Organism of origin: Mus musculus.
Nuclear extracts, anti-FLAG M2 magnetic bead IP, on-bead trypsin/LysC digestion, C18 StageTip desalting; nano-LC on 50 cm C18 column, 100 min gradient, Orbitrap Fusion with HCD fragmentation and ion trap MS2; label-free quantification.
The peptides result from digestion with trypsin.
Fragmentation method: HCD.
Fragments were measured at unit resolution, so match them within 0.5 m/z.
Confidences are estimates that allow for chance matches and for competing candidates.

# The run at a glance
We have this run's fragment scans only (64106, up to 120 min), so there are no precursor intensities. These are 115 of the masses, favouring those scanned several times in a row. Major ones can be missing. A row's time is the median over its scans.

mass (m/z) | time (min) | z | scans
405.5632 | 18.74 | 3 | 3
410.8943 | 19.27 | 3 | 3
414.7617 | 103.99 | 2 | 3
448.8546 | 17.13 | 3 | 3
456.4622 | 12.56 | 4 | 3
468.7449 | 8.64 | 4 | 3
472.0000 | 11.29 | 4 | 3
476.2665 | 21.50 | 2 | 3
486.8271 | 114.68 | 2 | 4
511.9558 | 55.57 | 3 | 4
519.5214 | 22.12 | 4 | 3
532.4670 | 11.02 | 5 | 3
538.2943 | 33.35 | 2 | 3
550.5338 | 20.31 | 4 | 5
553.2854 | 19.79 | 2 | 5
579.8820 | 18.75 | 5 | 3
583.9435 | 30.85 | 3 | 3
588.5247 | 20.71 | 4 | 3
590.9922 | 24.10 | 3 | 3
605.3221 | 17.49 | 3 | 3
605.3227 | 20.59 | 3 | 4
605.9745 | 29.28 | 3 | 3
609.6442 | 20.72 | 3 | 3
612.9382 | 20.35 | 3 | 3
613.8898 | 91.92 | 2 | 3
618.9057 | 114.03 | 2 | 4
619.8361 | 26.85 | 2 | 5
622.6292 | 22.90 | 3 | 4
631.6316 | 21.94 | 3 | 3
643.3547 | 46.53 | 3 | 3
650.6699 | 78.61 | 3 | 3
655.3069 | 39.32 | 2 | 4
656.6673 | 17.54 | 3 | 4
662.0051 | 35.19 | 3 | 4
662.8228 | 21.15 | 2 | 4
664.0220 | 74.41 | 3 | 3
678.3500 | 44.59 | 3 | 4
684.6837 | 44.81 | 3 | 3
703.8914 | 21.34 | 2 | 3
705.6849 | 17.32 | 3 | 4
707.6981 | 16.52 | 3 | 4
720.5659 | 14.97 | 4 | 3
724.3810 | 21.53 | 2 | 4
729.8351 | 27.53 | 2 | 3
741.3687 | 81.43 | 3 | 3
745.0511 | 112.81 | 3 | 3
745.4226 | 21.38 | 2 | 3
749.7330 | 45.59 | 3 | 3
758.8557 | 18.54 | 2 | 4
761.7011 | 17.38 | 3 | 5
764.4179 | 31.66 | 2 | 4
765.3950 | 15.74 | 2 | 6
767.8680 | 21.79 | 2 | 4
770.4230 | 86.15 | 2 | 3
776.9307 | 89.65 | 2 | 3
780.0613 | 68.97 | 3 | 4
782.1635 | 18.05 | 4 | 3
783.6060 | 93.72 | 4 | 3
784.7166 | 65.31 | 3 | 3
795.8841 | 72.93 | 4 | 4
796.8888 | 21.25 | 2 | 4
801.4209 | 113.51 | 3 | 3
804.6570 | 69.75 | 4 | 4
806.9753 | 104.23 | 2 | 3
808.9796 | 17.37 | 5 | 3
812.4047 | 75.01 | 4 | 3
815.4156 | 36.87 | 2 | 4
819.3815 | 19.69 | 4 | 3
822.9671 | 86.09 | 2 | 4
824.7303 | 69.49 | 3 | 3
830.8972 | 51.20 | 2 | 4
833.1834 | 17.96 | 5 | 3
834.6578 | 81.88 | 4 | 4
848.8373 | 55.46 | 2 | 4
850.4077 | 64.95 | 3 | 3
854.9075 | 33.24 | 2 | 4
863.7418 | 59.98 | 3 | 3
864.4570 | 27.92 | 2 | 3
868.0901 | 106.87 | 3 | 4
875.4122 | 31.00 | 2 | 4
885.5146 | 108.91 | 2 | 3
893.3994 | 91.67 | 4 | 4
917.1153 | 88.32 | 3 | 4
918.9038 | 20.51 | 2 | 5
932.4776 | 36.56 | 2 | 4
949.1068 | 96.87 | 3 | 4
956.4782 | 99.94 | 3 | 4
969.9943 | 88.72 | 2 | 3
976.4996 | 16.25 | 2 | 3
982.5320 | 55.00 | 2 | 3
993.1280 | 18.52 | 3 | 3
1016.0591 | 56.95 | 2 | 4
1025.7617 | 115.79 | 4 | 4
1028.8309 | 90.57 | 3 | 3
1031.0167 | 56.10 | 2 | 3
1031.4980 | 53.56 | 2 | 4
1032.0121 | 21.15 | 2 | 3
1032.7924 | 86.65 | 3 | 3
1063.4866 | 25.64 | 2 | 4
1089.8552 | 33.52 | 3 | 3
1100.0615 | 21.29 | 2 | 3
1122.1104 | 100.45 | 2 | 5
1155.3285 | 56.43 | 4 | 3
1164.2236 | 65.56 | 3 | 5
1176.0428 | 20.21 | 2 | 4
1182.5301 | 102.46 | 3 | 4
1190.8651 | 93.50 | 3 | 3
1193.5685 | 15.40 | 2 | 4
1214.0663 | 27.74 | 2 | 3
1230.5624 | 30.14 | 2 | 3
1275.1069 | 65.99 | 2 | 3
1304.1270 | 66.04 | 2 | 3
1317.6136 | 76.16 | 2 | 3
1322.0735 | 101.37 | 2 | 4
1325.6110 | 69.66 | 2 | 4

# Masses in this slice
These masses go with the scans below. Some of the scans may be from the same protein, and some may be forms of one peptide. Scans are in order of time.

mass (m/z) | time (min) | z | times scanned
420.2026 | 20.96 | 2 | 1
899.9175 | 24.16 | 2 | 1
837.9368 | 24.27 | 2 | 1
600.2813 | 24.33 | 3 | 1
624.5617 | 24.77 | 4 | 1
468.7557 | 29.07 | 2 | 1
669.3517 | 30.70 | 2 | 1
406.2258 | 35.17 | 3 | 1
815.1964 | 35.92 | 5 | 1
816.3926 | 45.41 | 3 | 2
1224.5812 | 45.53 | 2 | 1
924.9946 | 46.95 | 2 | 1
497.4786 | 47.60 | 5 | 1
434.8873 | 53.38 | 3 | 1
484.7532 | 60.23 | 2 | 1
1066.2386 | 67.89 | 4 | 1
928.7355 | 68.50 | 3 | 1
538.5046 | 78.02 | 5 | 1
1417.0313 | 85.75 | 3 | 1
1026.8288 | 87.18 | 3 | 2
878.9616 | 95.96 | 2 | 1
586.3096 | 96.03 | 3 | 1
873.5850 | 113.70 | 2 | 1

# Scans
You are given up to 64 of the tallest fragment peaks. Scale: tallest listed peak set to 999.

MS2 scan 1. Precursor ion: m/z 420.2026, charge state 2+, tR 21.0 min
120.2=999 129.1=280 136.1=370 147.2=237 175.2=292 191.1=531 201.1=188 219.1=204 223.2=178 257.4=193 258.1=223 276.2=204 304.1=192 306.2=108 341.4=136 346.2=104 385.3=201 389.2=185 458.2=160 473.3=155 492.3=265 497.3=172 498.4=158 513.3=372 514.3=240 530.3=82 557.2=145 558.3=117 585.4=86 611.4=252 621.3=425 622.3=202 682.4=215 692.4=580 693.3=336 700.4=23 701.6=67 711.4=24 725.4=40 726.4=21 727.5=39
Leading candidate: FAECLEK
Estimated confidence: 99%
Source protein: Serine/arginine repetitive matrix protein 1 (Srrm1, Q52KI8)
Assigned peaks:
m/z 129.1: y1-18
m/z 147.2: y1
m/z 191.1: a2
m/z 201.1: b2-18
m/z 219.1: b2
m/z 258.1: y2-18
m/z 276.2: y2
m/z 389.2: y3
m/z 492.3: y4
m/z 621.3: y5
m/z 622.3: y5 isotope
m/z 692.4: y6

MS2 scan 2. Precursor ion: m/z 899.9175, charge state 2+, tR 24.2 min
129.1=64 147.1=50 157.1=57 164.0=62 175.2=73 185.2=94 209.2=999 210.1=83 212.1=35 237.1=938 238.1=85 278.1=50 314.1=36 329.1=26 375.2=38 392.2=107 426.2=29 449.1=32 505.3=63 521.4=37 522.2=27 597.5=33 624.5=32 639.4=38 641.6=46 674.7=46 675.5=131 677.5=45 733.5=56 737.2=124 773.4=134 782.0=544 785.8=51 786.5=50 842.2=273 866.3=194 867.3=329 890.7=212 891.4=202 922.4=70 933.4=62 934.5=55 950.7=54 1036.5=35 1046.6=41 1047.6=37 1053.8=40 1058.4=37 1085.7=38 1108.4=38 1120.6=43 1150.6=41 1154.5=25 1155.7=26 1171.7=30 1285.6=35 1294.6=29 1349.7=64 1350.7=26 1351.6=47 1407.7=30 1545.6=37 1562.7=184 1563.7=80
Leading candidate: HVPNSNNNSSGWLNMK
Estimated confidence: 99%
Source protein: Pleckstrin homology domain-containing family G member 3 (Plekhg3, Q4VAC9)
Assigned peaks:
m/z 129.1: y1-18
m/z 147.1: y1
m/z 209.2: a2
m/z 237.1: b2
m/z 278.1: y2
m/z 375.2: y3-17
m/z 392.2: y3
m/z 505.3: y4
m/z 733.5: y13^2+
m/z 782.0: y14^2+
m/z 890.7: precursor-18^2+
m/z 922.4: y8
m/z 1036.5: y9
m/z 1108.4: b11
m/z 1150.6: y10
m/z 1294.6: b12
m/z 1351.6: y12
m/z 1407.7: b13
m/z 1545.6: y14-17
m/z 1562.7: y14
m/z 1563.7: y14 isotope

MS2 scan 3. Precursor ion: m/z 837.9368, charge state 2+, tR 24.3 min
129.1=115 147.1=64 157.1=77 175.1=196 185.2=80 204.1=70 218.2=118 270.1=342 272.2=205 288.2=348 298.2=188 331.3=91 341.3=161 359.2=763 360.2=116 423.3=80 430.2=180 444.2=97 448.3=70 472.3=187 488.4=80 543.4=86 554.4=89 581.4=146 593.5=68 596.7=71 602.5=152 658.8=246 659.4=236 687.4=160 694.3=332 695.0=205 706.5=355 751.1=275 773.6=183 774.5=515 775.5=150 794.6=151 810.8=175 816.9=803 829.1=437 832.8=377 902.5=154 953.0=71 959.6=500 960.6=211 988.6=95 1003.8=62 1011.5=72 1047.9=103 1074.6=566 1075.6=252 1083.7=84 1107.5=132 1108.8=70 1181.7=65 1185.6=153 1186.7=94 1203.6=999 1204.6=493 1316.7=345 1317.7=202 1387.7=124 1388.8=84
Leading candidate: SSLAIEDGKSSGLGTPR
Estimated confidence: 99%
Source protein: Pleckstrin homology domain-containing family G member 3 (Plekhg3, Q4VAC9)
Assigned peaks:
m/z 147.1: a2
m/z 157.1: b2-18
m/z 175.1: b2 or y1
m/z 270.1: b3-18
m/z 272.2: y2
m/z 288.2: b3
m/z 331.3: a4
m/z 341.3: b4-18
m/z 359.2: b4
m/z 360.2: b4 isotope
m/z 430.2: y4
m/z 444.2: a5
m/z 472.3: b5
m/z 543.4: y5
m/z 593.5: y12-18^2+
m/z 602.5: y12^2+
m/z 687.4: y7
m/z 694.3: y14^2+
m/z 751.1: y15^2+ or b16^2+
m/z 774.5: y8
m/z 775.5: y8 isotope
m/z 794.6: y16^2+
m/z 829.1: precursor-18^2+
m/z 902.5: y9
m/z 959.6: y10
m/z 960.6: y10 isotope
m/z 988.6: b10
m/z 1074.6: y11
m/z 1075.6: b11
m/z 1185.6: y12-18
m/z 1186.7: y12-18 isotope
m/z 1203.6: y12
m/z 1204.6: y12 isotope
m/z 1316.7: y13
m/z 1317.7: y13 isotope
m/z 1387.7: y14
m/z 1388.8: y14 isotope

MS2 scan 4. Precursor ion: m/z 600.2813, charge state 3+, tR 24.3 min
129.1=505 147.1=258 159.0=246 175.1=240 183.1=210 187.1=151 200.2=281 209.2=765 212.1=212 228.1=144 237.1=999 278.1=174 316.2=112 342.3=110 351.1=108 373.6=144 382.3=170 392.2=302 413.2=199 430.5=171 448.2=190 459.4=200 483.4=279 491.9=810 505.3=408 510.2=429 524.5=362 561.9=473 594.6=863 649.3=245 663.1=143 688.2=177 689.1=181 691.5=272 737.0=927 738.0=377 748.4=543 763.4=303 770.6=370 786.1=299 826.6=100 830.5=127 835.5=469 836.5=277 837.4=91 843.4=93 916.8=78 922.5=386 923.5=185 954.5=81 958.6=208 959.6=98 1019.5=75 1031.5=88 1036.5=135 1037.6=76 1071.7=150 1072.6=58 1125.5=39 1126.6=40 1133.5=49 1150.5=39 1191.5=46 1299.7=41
The same neutral mass as scan 2, at another charge and at about the same time. Recurring here: that scan's b2, y1, y2, y3, y4, y8, y9 and y10.
Leading candidate: HVPNSNNNSSGWLNMK
Estimated confidence: 99%
Source protein: Pleckstrin homology domain-containing family G member 3 (Plekhg3, Q4VAC9)
Assigned peaks:
m/z 129.1: y1-18
m/z 147.1: y1
m/z 159.0: W immonium
m/z 209.2: a2
m/z 237.1: b2
m/z 278.1: y2
m/z 316.2: b3-18
m/z 382.3: b7^2+
m/z 392.2: y3
m/z 448.2: b4
m/z 505.3: y4
m/z 594.6: precursor-18^3+
m/z 649.3: b6
m/z 691.5: y5
m/z 748.4: y6
m/z 763.4: b7
m/z 835.5: y7
m/z 836.5: y7 isotope
m/z 922.5: y8
m/z 923.5: y8 isotope
m/z 1019.5: y9-17
m/z 1036.5: y9
m/z 1037.6: y9 isotope
m/z 1133.5: y10-17
m/z 1150.5: y10

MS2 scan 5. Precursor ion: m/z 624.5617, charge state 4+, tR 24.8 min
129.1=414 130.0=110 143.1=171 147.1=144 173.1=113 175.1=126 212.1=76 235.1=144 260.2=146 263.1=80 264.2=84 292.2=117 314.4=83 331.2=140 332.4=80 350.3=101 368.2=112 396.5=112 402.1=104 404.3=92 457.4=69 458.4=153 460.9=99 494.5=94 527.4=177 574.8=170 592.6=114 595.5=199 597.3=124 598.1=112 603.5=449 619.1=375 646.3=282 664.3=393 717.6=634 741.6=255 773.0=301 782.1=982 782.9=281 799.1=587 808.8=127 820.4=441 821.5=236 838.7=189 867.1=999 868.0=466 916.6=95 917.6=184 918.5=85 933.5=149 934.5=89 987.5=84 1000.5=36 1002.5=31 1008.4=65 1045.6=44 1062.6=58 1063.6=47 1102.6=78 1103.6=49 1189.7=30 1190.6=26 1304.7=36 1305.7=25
Leading candidate: GPHPSSTVGLEEDSGKESSSPVALK
Estimated confidence: 99%
Source protein: Pleckstrin homology domain-containing family G member 3 (Plekhg3, Q4VAC9)
Assigned peaks:
m/z 129.1: y1-18
m/z 147.1: y1
m/z 260.2: y2
m/z 264.2: y5^2+ or a3
m/z 292.2: b3
m/z 331.2: y3
m/z 527.4: y5
m/z 595.5: y12^2+
m/z 646.3: b7-18
m/z 664.3: b7
m/z 717.6: y14^2+
m/z 773.0: y15-18^2+
m/z 782.1: y15^2+
m/z 820.4: b9
m/z 821.5: b9 isotope
m/z 838.7: y16^2+
m/z 867.1: y17^2+
m/z 916.6: y18^2+
m/z 917.6: y9
m/z 918.5: y9 isotope
m/z 933.5: b10
m/z 934.5: b10 isotope
m/z 1045.6: y10
m/z 1062.6: b11
m/z 1063.6: b11 isotope
m/z 1189.7: y12
m/z 1190.6: y12 isotope
m/z 1304.7: y13
m/z 1305.7: y13 isotope

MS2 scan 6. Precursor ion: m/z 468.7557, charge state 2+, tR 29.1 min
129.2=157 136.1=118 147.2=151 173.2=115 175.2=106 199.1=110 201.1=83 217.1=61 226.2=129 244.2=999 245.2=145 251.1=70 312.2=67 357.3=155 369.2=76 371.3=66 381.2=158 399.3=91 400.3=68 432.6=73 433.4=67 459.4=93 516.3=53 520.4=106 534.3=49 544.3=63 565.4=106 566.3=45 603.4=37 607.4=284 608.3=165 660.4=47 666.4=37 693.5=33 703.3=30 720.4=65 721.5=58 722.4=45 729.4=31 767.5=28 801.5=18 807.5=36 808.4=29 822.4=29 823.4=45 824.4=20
Leading candidate: ESLSYIPK
Estimated confidence: 99%
Source protein: Pleckstrin homology domain-containing family G member 3 (Plekhg3, Q4VAC9)
Assigned peaks:
m/z 129.2: y1-18
m/z 136.1: Y immonium
m/z 147.2: y1
m/z 199.1: b2-18
m/z 217.1: b2
m/z 226.2: y2-18
m/z 244.2: y2
m/z 312.2: b3-18
m/z 357.3: y3
m/z 399.3: b4-18
m/z 520.4: y4
m/z 607.4: y5
m/z 693.5: b6
m/z 720.4: y6
m/z 807.5: y7

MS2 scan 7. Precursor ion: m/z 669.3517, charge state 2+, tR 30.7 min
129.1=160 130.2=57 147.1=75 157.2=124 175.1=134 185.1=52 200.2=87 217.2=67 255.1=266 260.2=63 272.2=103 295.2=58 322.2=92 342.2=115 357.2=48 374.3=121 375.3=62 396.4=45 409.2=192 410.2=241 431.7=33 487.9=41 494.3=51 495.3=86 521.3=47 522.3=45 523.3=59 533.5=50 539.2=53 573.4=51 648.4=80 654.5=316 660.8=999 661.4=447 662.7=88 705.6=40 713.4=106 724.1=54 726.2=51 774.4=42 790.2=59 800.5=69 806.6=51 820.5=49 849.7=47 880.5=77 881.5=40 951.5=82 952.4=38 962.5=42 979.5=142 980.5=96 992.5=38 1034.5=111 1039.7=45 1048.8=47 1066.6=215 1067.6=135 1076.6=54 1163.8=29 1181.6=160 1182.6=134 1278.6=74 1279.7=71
Leading candidate: RFSFSPSAVSPR
Estimated confidence: 99%
Source protein: Pleckstrin homology domain-containing family G member 3 (Plekhg3, Q4VAC9)
Assigned peaks:
m/z 129.1: a1
m/z 157.2: y1-18
m/z 175.1: y1
m/z 255.1: y2-17
m/z 272.2: y2
m/z 342.2: y3-17
m/z 357.2: y7^2+
m/z 374.3: b3-17
m/z 521.3: b4-17
m/z 660.8: precursor-18^2+
m/z 713.4: y7
m/z 800.5: y8
m/z 880.5: b8
m/z 881.5: b8 isotope
m/z 951.5: a9
m/z 962.5: b9-17
m/z 979.5: b9
m/z 980.5: b9 isotope
m/z 1034.5: y10
m/z 1066.6: b10
m/z 1067.6: b10 isotope
m/z 1181.6: y11
m/z 1182.6: y11 isotope

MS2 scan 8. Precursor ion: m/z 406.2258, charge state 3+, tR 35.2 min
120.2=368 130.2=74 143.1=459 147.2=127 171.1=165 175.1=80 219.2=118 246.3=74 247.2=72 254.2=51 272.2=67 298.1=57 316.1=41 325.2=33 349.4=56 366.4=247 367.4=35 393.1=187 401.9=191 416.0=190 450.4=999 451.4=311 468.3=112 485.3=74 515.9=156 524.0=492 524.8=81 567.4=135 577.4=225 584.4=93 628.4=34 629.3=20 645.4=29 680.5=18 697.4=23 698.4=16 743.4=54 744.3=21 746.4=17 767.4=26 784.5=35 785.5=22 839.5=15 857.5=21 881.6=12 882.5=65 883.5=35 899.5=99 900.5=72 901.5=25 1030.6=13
Leading candidate: AVFPSMVGRPR
Estimated confidence: 99%
Source protein: Beta-actin-like protein 2 (Actbl2, Q8BFZ3)
Assigned peaks:
m/z 120.2: F immonium
m/z 143.1: a2
m/z 171.1: b2
m/z 175.1: y1
m/z 254.2: y2-18
m/z 272.2: y2
m/z 401.9: y7^2+
m/z 450.4: y8^2+
m/z 468.3: y4-17
m/z 485.3: y4
m/z 524.0: y9^2+
m/z 567.4: y5-17
m/z 584.4: y5
m/z 784.5: y7-18
m/z 785.5: y7-18 isotope
m/z 882.5: y8-17
m/z 883.5: y8-17 isotope
m/z 899.5: y8
m/z 900.5: y8 isotope

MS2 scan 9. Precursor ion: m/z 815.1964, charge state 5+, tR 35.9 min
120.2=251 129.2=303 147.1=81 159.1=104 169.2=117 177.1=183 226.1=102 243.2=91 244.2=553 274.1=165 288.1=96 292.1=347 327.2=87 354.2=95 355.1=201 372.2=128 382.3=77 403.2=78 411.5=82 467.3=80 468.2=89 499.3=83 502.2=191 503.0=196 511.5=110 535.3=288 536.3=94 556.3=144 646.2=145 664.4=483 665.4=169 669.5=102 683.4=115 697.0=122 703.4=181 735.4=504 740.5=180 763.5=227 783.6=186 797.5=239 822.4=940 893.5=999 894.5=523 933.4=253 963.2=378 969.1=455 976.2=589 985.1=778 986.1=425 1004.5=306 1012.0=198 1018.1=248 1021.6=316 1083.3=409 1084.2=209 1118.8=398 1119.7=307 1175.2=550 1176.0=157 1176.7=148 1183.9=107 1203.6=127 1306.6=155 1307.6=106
Compared with scan 5, this peptide measures about 1576.73 Da heavier. Shared peaks include scan 5's b3, b10 and y1.
Leading candidate: GPHPSSTVGLEEDSGKESSSPVALKGQGQGFQASAEYQPK
Estimated confidence: 99%
Source protein: Pleckstrin homology domain-containing family G member 3 (Plekhg3, Q4VAC9)
Assigned peaks:
m/z 120.2: F immonium
m/z 129.2: y1-18
m/z 147.1: y1
m/z 226.1: y2-18
m/z 244.2: y2
m/z 274.1: b3-18
m/z 292.1: b3
m/z 354.2: y3-18
m/z 372.2: y3
m/z 382.3: b8^2+
m/z 467.3: b10^2+
m/z 511.5: y9^2+
m/z 535.3: y4
m/z 536.3: y4 isotope
m/z 664.4: y5
m/z 665.4: y5 isotope
m/z 735.4: y6
m/z 763.5: b8
m/z 822.4: y7
m/z 893.5: y8
m/z 894.5: y8 isotope
m/z 933.4: b10
m/z 969.1: b30^3+
m/z 976.2: b20-18^2+
m/z 985.1: b20^2+
m/z 1004.5: y29^3+ or y9-17
m/z 1018.1: b31^3+
m/z 1021.6: y9
m/z 1083.3: b22^2+
m/z 1118.8: b23^2+
m/z 1175.2: b24^2+
m/z 1306.6: b13
m/z 1307.6: b13 isotope

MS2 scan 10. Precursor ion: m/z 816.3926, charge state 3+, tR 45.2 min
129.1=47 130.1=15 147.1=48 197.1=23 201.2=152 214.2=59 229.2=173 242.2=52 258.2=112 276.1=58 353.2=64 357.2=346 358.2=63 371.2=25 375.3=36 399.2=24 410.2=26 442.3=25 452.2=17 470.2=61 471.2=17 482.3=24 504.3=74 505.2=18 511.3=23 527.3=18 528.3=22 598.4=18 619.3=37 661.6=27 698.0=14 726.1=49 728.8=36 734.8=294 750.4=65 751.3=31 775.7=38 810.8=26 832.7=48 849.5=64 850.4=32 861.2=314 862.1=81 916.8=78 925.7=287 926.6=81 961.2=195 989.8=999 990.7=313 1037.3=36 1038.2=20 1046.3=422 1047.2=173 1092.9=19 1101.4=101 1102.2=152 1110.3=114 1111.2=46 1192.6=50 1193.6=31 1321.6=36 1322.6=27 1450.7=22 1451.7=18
Leading candidate: VEQLGAEGNVEESQKVMDEVEK
Estimated confidence: 99%
Source protein: Putative RNA-binding protein Luc7-like 2 (Luc7l2, Q7TNC4)
Assigned peaks:
m/z 129.1: y1-18
m/z 147.1: y1
m/z 201.2: a2
m/z 229.2: b2
m/z 258.2: y2-18
m/z 276.1: y2
m/z 357.2: b3
m/z 358.2: b3 isotope
m/z 375.3: y3
m/z 470.2: b4
m/z 471.2: b4 isotope
m/z 504.3: y4
m/z 505.2: y4 isotope
m/z 527.3: b5
m/z 598.4: b6
m/z 619.3: y5
m/z 661.6: y11^2+
m/z 726.1: y12^2+
m/z 734.8: y20-17^3+ or y20-18^3+
m/z 750.4: y6
m/z 751.3: y6 isotope
m/z 775.7: y13^2+
m/z 832.7: y14^2+
m/z 861.2: y15^2+
m/z 925.7: y16^2+
m/z 961.2: y17^2+
m/z 989.8: y18^2+
m/z 1046.3: y19^2+
m/z 1101.4: y20-18^2+ or y20-17^2+
m/z 1110.3: y20^2+
m/z 1192.6: y10
m/z 1193.6: y10 isotope
m/z 1321.6: y11
m/z 1322.6: y11 isotope
m/z 1450.7: y12
m/z 1451.7: y12 isotope

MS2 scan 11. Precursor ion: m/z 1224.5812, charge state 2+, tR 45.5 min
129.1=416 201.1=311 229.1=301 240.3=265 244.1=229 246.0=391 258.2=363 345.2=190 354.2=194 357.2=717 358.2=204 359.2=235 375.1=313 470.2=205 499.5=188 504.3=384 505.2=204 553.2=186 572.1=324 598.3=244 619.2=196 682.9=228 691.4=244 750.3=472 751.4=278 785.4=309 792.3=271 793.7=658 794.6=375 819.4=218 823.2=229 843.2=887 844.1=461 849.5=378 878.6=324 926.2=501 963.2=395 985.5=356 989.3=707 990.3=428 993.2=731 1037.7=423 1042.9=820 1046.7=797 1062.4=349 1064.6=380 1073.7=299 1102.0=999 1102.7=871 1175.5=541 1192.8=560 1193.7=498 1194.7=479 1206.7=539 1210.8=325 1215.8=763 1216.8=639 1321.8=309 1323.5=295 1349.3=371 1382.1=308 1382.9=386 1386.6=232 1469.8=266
Leading candidate: VEQLGAEGNVEESQKVMDEVEK selected as M+1
Estimated confidence: 60%
Also possible: VEQLGAEGN[+0.9840]VEESQKVMDEVEK 10%; VEQLGAEGNVEESQ[+0.9840]KVMDEVEK 5%
Source protein: Putative RNA-binding protein Luc7-like 2 (Luc7l2, Q7TNC4), if the peptide is right
Assigned peaks for the first candidate:
m/z 129.1: y1-18
m/z 201.1: a2
m/z 229.1: b2
m/z 357.2: b3
m/z 358.2: b3 isotope
m/z 375.1: y3
m/z 470.2: b4
m/z 504.3: y4
m/z 598.3: b6
m/z 619.2: y5
m/z 750.3: y6
m/z 751.4: y6 isotope
m/z 849.5: y7
m/z 1192.8: y10
m/z 1193.7: y10 isotope
m/z 1321.8: y11

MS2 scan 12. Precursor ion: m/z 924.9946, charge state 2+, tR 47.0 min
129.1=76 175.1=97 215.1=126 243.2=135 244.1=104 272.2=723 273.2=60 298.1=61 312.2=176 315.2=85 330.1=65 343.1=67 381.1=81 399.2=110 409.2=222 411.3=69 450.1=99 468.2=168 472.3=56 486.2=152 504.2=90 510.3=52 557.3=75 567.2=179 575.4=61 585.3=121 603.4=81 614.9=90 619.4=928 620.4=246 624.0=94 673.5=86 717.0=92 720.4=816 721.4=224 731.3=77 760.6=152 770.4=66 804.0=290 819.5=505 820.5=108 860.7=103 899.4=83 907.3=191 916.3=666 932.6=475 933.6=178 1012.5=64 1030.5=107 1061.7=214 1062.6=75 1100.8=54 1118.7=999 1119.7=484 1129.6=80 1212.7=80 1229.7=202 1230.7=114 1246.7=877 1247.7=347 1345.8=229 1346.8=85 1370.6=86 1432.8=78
Leading candidate: ELSSSVQGELVTPLHPR
Estimated confidence: 99%
Source protein: Pleckstrin homology domain-containing family G member 3 (Plekhg3, Q4VAC9)
Assigned peaks:
m/z 175.1: y1
m/z 215.1: a2
m/z 243.2: b2
m/z 272.2: y2
m/z 312.2: b3-18
m/z 330.1: b3
m/z 399.2: b4-18
m/z 409.2: y3
m/z 486.2: b5-18
m/z 504.2: b5
m/z 575.4: a6
m/z 585.3: b6-18
m/z 603.4: b6
m/z 614.9: y11-18^2+
m/z 619.4: y5
m/z 620.4: y5 isotope
m/z 624.0: y11^2+
m/z 673.5: y12^2+
m/z 717.0: y13^2+
m/z 720.4: y6
m/z 721.4: y6 isotope
m/z 731.3: b7
m/z 760.6: y14^2+
m/z 770.4: b8-18
m/z 804.0: y15^2+
m/z 819.5: y7
m/z 820.5: y7 isotope
m/z 860.7: y16^2+
m/z 899.4: b9-18
m/z 916.3: precursor-18^2+
m/z 932.6: y8
m/z 933.6: y8 isotope
m/z 1012.5: b10-18
m/z 1030.5: b10
m/z 1061.7: y9
m/z 1062.6: y9 isotope
m/z 1100.8: y10-18
m/z 1118.7: y10
m/z 1119.7: y10 isotope
m/z 1129.6: b11
m/z 1212.7: b12-18
m/z 1229.7: y11-17
m/z 1230.7: b12
m/z 1246.7: y11
m/z 1247.7: y11 isotope
m/z 1345.8: y12
m/z 1346.8: y12 isotope
m/z 1432.8: y13

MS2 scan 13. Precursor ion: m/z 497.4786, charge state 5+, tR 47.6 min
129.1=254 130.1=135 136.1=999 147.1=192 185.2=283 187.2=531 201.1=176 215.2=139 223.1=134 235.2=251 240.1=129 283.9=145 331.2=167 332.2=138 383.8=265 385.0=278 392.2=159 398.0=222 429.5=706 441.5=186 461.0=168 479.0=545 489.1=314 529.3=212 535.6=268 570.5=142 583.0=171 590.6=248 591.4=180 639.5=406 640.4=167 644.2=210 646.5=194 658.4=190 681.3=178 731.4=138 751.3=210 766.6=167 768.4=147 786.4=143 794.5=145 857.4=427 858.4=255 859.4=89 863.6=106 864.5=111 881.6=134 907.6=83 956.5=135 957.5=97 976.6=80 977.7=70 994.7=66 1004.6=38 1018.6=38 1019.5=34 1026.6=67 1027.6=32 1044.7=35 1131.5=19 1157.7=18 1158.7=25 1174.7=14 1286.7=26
Leading candidate: RKPVLSLLSYEQLVAQEHGTSK
Estimated confidence: 98%
Source protein: Pleckstrin homology domain-containing family G member 3 (Plekhg3, Q4VAC9)
Assigned peaks:
m/z 129.1: a1 or y1-18
m/z 136.1: Y immonium
m/z 147.1: y1
m/z 392.2: y4
m/z 398.0: b7^2+
m/z 429.5: y8^2+ or b11^3+
m/z 479.0: y9^2+
m/z 529.3: y5
m/z 535.6: y10^2+
m/z 644.2: b11^2+
m/z 658.4: y6
m/z 681.3: b6
m/z 768.4: y7-18
m/z 786.4: y7
m/z 794.5: b7
m/z 857.4: y8
m/z 858.4: y8 isotope
m/z 907.6: b8
m/z 956.5: y9
m/z 957.5: y9 isotope
m/z 976.6: b9-18
m/z 994.7: b9
m/z 1157.7: b10
m/z 1286.7: b11

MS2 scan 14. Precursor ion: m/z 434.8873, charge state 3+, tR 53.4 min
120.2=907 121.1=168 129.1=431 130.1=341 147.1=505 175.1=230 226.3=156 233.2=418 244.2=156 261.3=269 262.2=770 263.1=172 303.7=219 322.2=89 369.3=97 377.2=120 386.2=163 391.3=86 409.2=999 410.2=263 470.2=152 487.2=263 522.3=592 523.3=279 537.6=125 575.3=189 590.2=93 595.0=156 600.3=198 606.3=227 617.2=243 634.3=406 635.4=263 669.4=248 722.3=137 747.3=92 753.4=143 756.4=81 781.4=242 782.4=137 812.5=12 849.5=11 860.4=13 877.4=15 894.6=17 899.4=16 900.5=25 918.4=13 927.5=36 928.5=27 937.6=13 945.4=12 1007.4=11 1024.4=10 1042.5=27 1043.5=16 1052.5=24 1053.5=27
Leading candidate: NDRTFFLFDK
Estimated confidence: 99%
Source protein: Pleckstrin homology domain-containing family G member 3 (Plekhg3, Q4VAC9)
Assigned peaks:
m/z 120.2: F immonium
m/z 129.1: y1-18
m/z 147.1: y1
m/z 244.2: y2-18 or b4^2+
m/z 262.2: y2
m/z 369.3: b3-17
m/z 386.2: b3
m/z 391.3: b6^2+ or y3-18
m/z 409.2: y3
m/z 410.2: y3 isotope
m/z 470.2: b4-17
m/z 487.2: b4
m/z 522.3: y4
m/z 523.3: y4 isotope
m/z 537.6: y8^2+
m/z 595.0: y9^2+
m/z 617.2: b5-17
m/z 634.3: b5
m/z 669.4: y5
m/z 781.4: b6
m/z 782.4: b6 isotope
m/z 900.5: y7-17

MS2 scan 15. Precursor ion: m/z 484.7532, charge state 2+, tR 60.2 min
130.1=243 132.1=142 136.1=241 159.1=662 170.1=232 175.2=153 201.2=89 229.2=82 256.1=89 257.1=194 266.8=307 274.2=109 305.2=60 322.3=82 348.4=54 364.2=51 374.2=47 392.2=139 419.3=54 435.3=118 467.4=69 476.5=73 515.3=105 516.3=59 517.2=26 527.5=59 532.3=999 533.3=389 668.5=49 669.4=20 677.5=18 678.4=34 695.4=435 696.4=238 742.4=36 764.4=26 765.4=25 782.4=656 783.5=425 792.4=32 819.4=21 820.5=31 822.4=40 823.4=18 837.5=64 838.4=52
Leading candidate: WSYPLFR
Estimated confidence: 99%
Source protein: MKIAA0545 protein (Sipa1l3, Q6A050)
Assigned peaks:
m/z 136.1: Y immonium
m/z 175.2: y1
m/z 256.1: b2-18
m/z 257.1: b2-17
m/z 266.8: y4^2+
m/z 274.2: b2
m/z 305.2: y2-17
m/z 322.3: y2
m/z 348.4: y5^2+
m/z 419.3: b3-18
m/z 435.3: y3
m/z 515.3: y4-17
m/z 532.3: y4
m/z 533.3: y4 isotope
m/z 677.5: y5-18
m/z 678.4: y5-17
m/z 695.4: y5
m/z 696.4: y5 isotope
m/z 764.4: y6-18
m/z 782.4: y6
m/z 783.5: y6 isotope

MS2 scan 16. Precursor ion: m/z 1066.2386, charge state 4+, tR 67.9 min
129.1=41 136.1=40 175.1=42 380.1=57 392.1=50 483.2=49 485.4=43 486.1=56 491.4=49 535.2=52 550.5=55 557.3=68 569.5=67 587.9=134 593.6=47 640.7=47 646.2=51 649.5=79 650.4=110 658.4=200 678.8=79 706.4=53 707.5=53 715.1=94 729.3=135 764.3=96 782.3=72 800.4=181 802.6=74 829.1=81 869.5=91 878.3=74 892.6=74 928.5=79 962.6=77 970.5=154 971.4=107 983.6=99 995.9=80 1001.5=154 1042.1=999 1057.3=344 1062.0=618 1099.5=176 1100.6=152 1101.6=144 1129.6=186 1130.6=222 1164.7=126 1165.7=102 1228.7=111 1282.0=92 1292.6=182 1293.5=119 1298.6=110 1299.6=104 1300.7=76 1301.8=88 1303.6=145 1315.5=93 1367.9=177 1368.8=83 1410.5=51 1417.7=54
Leading candidate: AAREELEEEEELVEEEEQRQQSFSGSLEGLAGHDGSEK selected as M+1
Estimated confidence: 95%
Source protein: Pleckstrin homology domain-containing family G member 3 (Plekhg3, Q4VAC9)
Assigned peaks:
m/z 129.1: y1-18
m/z 535.2: y5
m/z 550.5: y11^2+
m/z 557.3: b5
m/z 650.4: y13^2+
m/z 658.4: b11^2+
m/z 678.8: y14^2+
m/z 715.1: b12^2+
m/z 729.3: y7
m/z 764.3: b13^2+
m/z 800.4: y8
m/z 829.1: b14^2+
m/z 869.5: y24^3+
m/z 928.5: b8
m/z 970.5: y10
m/z 971.4: y10 isotope
m/z 1099.5: y11
m/z 1100.6: y11 isotope
m/z 1164.7: b19^2+
m/z 1228.7: b20^2+
m/z 1292.6: b21^2+
m/z 1298.6: b11-17
m/z 1299.6: y13
m/z 1300.7: y13 isotope
m/z 1315.5: b11

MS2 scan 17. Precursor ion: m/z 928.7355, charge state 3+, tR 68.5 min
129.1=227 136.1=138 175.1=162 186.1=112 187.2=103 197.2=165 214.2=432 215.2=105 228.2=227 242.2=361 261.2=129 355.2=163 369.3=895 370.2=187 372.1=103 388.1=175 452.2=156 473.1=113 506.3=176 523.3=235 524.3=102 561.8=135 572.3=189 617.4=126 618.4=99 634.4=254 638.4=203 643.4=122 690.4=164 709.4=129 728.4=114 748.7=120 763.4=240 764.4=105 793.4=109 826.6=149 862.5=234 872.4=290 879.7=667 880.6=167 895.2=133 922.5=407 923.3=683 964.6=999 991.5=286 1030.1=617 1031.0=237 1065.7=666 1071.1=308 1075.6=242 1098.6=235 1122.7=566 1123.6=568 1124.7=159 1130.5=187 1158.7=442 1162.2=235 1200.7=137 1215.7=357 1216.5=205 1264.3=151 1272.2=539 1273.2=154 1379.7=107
Leading candidate: QILNADAM[+15.9949]GCCGD[-18.0106]DSGLMEVEGAHPPR
Estimated confidence: 40%
Also possible: QILNADAM[+15.9949]GCCGDD[-18.0106]SGLMEVEGAHPPR 40%
Source protein: Protein virilizer homolog (Virma, A2AIV2)
Assigned peaks for the first candidate:
m/z 175.1: y1
m/z 214.2: a2
m/z 242.2: b2
m/z 355.2: b3
m/z 369.3: y3
m/z 370.2: y3 isotope
m/z 452.2: b4-17
m/z 506.3: y4
m/z 523.3: b5-17
m/z 524.3: b5-17 isotope
m/z 561.8: y10^2+
m/z 617.4: y6-17
m/z 634.4: y6
m/z 638.4: b6-17
m/z 690.4: y13^2+
m/z 709.4: b7-17
m/z 763.4: y7
m/z 764.4: y7 isotope
m/z 862.5: y8
m/z 991.5: y9
m/z 1030.1: y20^2+
m/z 1065.7: y21^2+
m/z 1122.7: y10
m/z 1158.7: y23^2+
m/z 1215.7: y24^2+
m/z 1272.2: y25^2+
m/z 1379.7: y13

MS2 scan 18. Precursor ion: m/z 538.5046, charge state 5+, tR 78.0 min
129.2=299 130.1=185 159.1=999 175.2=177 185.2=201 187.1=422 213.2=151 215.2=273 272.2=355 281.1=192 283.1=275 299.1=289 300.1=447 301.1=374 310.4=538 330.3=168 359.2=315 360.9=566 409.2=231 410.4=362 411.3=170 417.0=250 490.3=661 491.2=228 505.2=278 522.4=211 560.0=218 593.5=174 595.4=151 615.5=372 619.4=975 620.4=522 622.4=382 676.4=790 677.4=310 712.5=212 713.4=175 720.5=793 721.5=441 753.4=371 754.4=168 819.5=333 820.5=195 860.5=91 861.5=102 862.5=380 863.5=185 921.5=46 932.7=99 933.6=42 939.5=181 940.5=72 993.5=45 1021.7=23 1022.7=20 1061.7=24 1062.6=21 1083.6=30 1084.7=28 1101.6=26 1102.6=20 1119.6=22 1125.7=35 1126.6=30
Against scan 12, the neutral mass is about 839.51 Da heavier. Recurring here: that scan's y2, y3, y5, y6, y7, y8, y9 and y16^2+.
Leading candidate: ELKELVKELSSSVQGELVTPLHPR
Estimated confidence: 99%
Source protein: Pleckstrin homology domain-containing family G member 3 (Plekhg3, Q4VAC9)
Assigned peaks:
m/z 175.2: y1
m/z 215.2: a2
m/z 272.2: y2
m/z 310.4: y5^2+
m/z 360.9: y6^2+
m/z 409.2: y3
m/z 410.4: y7^2+
m/z 522.4: y4
m/z 560.0: y10^2+
m/z 595.4: b5-18
m/z 619.4: y5
m/z 620.4: y5 isotope
m/z 712.5: b6
m/z 720.5: y6
m/z 721.5: y6 isotope
m/z 819.5: y7
m/z 820.5: y7 isotope
m/z 860.5: y16^2+
m/z 932.7: y8
m/z 933.6: y8 isotope
m/z 1061.7: y9
m/z 1101.6: y10-17
m/z 1102.6: y10-17 isotope

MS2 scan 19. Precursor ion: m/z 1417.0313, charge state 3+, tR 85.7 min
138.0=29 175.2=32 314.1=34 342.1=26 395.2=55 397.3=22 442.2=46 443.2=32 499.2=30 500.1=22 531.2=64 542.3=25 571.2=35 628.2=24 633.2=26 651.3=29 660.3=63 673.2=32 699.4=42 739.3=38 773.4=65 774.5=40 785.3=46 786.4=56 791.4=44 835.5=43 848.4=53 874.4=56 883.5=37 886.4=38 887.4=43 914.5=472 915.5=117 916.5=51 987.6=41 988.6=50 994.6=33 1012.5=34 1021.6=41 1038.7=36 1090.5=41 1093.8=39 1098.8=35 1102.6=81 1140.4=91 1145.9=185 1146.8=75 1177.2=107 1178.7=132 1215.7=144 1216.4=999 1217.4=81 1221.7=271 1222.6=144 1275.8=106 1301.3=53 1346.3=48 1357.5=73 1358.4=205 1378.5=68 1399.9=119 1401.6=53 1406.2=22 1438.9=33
Leading candidate: RLGDGEASQPPLPESPPQSQLNGGDALYVTADLTLENNQR selected as M+1
Estimated confidence: 55%
Also possible: RLGDGEASQPPLPESPPQSQLN[+0.9840]GGDALYVTADLTLENNQR 20%
Source protein: Pleckstrin homology domain-containing family G member 3 (Plekhg3, Q4VAC9), if the peptide is right
Assigned peaks for the first candidate:
m/z 175.2: y1
m/z 442.2: b4
m/z 499.2: b5
m/z 531.2: y4
m/z 628.2: b6
m/z 660.3: y5
m/z 699.4: b7
m/z 773.4: y6
m/z 774.5: y6 isotope
m/z 786.4: b8
m/z 874.4: y7
m/z 886.4: a9
m/z 914.5: b9
m/z 915.5: b9 isotope
m/z 987.6: y8
m/z 1102.6: y9
m/z 1178.7: b23^2+
m/z 1221.7: b12
m/z 1222.6: b12 isotope

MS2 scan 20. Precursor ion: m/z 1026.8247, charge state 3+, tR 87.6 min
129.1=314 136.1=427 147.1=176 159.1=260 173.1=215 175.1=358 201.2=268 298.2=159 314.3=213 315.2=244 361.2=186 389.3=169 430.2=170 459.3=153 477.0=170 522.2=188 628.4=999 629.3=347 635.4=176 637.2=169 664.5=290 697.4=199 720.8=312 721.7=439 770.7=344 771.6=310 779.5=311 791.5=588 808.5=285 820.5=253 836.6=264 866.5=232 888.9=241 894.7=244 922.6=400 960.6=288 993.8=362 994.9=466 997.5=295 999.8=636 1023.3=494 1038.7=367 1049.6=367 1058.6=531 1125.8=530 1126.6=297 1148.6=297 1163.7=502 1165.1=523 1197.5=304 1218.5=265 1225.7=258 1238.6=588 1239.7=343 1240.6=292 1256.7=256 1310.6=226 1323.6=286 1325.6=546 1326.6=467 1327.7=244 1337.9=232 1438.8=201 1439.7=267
Leading candidate: unidentified

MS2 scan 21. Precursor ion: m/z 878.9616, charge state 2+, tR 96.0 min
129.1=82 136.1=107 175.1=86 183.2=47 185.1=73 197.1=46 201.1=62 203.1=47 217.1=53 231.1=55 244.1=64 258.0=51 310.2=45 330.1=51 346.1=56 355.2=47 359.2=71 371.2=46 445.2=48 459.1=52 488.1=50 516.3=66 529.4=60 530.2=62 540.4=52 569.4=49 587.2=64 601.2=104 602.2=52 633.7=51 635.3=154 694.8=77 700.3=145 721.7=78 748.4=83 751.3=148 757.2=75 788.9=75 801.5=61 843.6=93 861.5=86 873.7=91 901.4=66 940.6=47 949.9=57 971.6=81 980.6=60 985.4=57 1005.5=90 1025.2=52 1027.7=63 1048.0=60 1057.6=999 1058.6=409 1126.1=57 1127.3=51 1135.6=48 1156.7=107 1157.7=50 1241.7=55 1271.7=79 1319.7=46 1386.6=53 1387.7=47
Leading candidate: AALDDDVPVLLFESPR
Estimated confidence: 99%
Source protein: Microcephalin (Mcph1, Q7TT79)
Assigned peaks:
m/z 175.1: y1
m/z 359.2: y3
m/z 371.2: b4
m/z 488.1: y4
m/z 529.4: y9^2+
m/z 601.2: b6
m/z 602.2: b6 isotope
m/z 635.3: y5
m/z 700.3: b7
m/z 748.4: y6
m/z 751.3: y13^2+
m/z 843.6: y15^2+
m/z 861.5: y7
m/z 1057.6: y9
m/z 1058.6: y9 isotope
m/z 1156.7: y10
m/z 1157.7: y10 isotope
m/z 1241.7: a12
m/z 1271.7: y11

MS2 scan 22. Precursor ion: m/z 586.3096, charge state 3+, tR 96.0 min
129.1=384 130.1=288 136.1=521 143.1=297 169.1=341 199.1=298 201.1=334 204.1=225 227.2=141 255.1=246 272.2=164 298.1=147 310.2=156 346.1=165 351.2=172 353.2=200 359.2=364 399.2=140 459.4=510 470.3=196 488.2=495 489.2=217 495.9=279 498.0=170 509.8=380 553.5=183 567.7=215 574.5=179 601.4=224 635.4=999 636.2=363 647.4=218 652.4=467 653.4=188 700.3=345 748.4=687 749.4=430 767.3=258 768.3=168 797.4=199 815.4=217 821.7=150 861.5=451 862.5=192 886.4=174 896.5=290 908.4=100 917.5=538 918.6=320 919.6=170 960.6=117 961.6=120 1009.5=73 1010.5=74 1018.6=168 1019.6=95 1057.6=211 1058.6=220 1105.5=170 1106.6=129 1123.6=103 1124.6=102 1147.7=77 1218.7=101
The same neutral mass as scan 21, at another charge and at about the same time. Shared peaks include scan 21's b6, b7, y3, y4, y5, y6, y7 and y9.
Leading candidate: AALDDDVPVLLFESPR
Estimated confidence: 99%
Source protein: Microcephalin (Mcph1, Q7TT79)
Assigned peaks:
m/z 143.1: b2
m/z 272.2: y2
m/z 353.2: b4-18
m/z 359.2: y3
m/z 399.2: b8^2+
m/z 470.3: y4-18
m/z 488.2: y4
m/z 489.2: y4 isotope
m/z 601.4: b6
m/z 635.4: y5
m/z 636.2: y5 isotope
m/z 700.3: b7
m/z 748.4: y6
m/z 749.4: y6 isotope
m/z 797.4: b8
m/z 861.5: y7
m/z 862.5: y7 isotope
m/z 896.5: b9
m/z 960.6: y8
m/z 1009.5: b10
m/z 1057.6: y9

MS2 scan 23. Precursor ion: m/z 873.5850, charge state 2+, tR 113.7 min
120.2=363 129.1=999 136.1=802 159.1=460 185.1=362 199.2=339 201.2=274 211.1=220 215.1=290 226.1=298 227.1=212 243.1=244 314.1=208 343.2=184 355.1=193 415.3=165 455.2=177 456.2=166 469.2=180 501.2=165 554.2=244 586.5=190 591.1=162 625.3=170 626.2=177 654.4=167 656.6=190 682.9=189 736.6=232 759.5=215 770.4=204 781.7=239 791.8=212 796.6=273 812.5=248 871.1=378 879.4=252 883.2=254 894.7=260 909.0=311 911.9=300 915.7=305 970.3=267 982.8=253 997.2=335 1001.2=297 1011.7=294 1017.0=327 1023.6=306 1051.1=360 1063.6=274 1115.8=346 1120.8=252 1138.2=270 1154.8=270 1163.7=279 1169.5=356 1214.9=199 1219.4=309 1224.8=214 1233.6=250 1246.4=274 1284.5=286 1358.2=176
Leading candidate: QLVRKILIVIARPAR
Estimated confidence: 60%
Source protein: Microtubule-associated serine/threonine-protein kinase 4 (Mast4, Q811L6), if the peptide is right
Assigned peaks:
m/z 343.2: y3
m/z 469.2: a4
m/z 625.3: b5
m/z 1063.6: b9

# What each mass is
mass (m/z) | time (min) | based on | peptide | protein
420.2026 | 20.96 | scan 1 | FAECLEK | Srrm1
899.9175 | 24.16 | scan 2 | HVPNSNNNSSGWLNMK | Plekhg3
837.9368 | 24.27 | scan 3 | SSLAIEDGKSSGLGTPR | Plekhg3
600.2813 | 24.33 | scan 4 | HVPNSNNNSSGWLNMK | Plekhg3
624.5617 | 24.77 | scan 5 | GPHPSSTVGLEEDSGKESSSPVALK | Plekhg3
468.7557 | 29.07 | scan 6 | ESLSYIPK | Plekhg3
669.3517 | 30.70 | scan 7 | RFSFSPSAVSPR | Plekhg3
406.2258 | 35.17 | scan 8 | AVFPSMVGRPR | Actbl2
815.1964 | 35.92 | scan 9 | GPHPSSTVGLEEDSGKESSSPVALKGQGQGFQASAEYQPK | Plekhg3
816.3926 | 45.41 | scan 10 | VEQLGAEGNVEESQKVMDEVEK | Luc7l2
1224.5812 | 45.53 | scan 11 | VEQLGAEGNVEESQKVMDEVEK selected as M+1 (uncertain) | Luc7l2, if the peptide is right
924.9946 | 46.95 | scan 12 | ELSSSVQGELVTPLHPR | Plekhg3
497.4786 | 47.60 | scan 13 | RKPVLSLLSYEQLVAQEHGTSK | Plekhg3
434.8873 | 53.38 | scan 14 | NDRTFFLFDK | Plekhg3
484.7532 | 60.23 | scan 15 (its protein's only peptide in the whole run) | WSYPLFR | Sipa1l3 (rests on one peptide)
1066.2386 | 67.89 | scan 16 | AAREELEEEEELVEEEEQRQQSFSGSLEGLAGHDGSEK selected as M+1 | Plekhg3
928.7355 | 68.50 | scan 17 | QILNADAM[+15.9949]GCCGD[-18.0106]DSGLMEVEGAHPPR (site uncertain) | Virma
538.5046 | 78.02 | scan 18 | ELKELVKELSSSVQGELVTPLHPR | Plekhg3
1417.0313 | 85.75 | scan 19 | RLGDGEASQPPLPESPPQSQLNGGDALYVTADLTLENNQR selected as M+1 (uncertain) | Plekhg3, if the peptide is right
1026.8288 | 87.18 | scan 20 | no label | -
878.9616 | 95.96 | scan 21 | AALDDDVPVLLFESPR | Mcph1
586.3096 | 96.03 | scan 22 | AALDDDVPVLLFESPR | Mcph1
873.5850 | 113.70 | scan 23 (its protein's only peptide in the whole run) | QLVRKILIVIARPAR (uncertain) | Mast4, if the peptide is right (rests on one peptide)

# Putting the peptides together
- Scans 2, 3, 4, 5, 6, 7, 9, 12, 13, 14, 16 and 18: 11 peptides of Pleckstrin homology domain-containing family G member 3 (Plekhg3, Q4VAC9). These scans cover residues 57-72, 316-325, 525-562, 736-752, 861-868, 1003-1026, 1100-1121, 1132-1143 and 1272-1311 of its 1341 residues. Scan 19 may belong here too.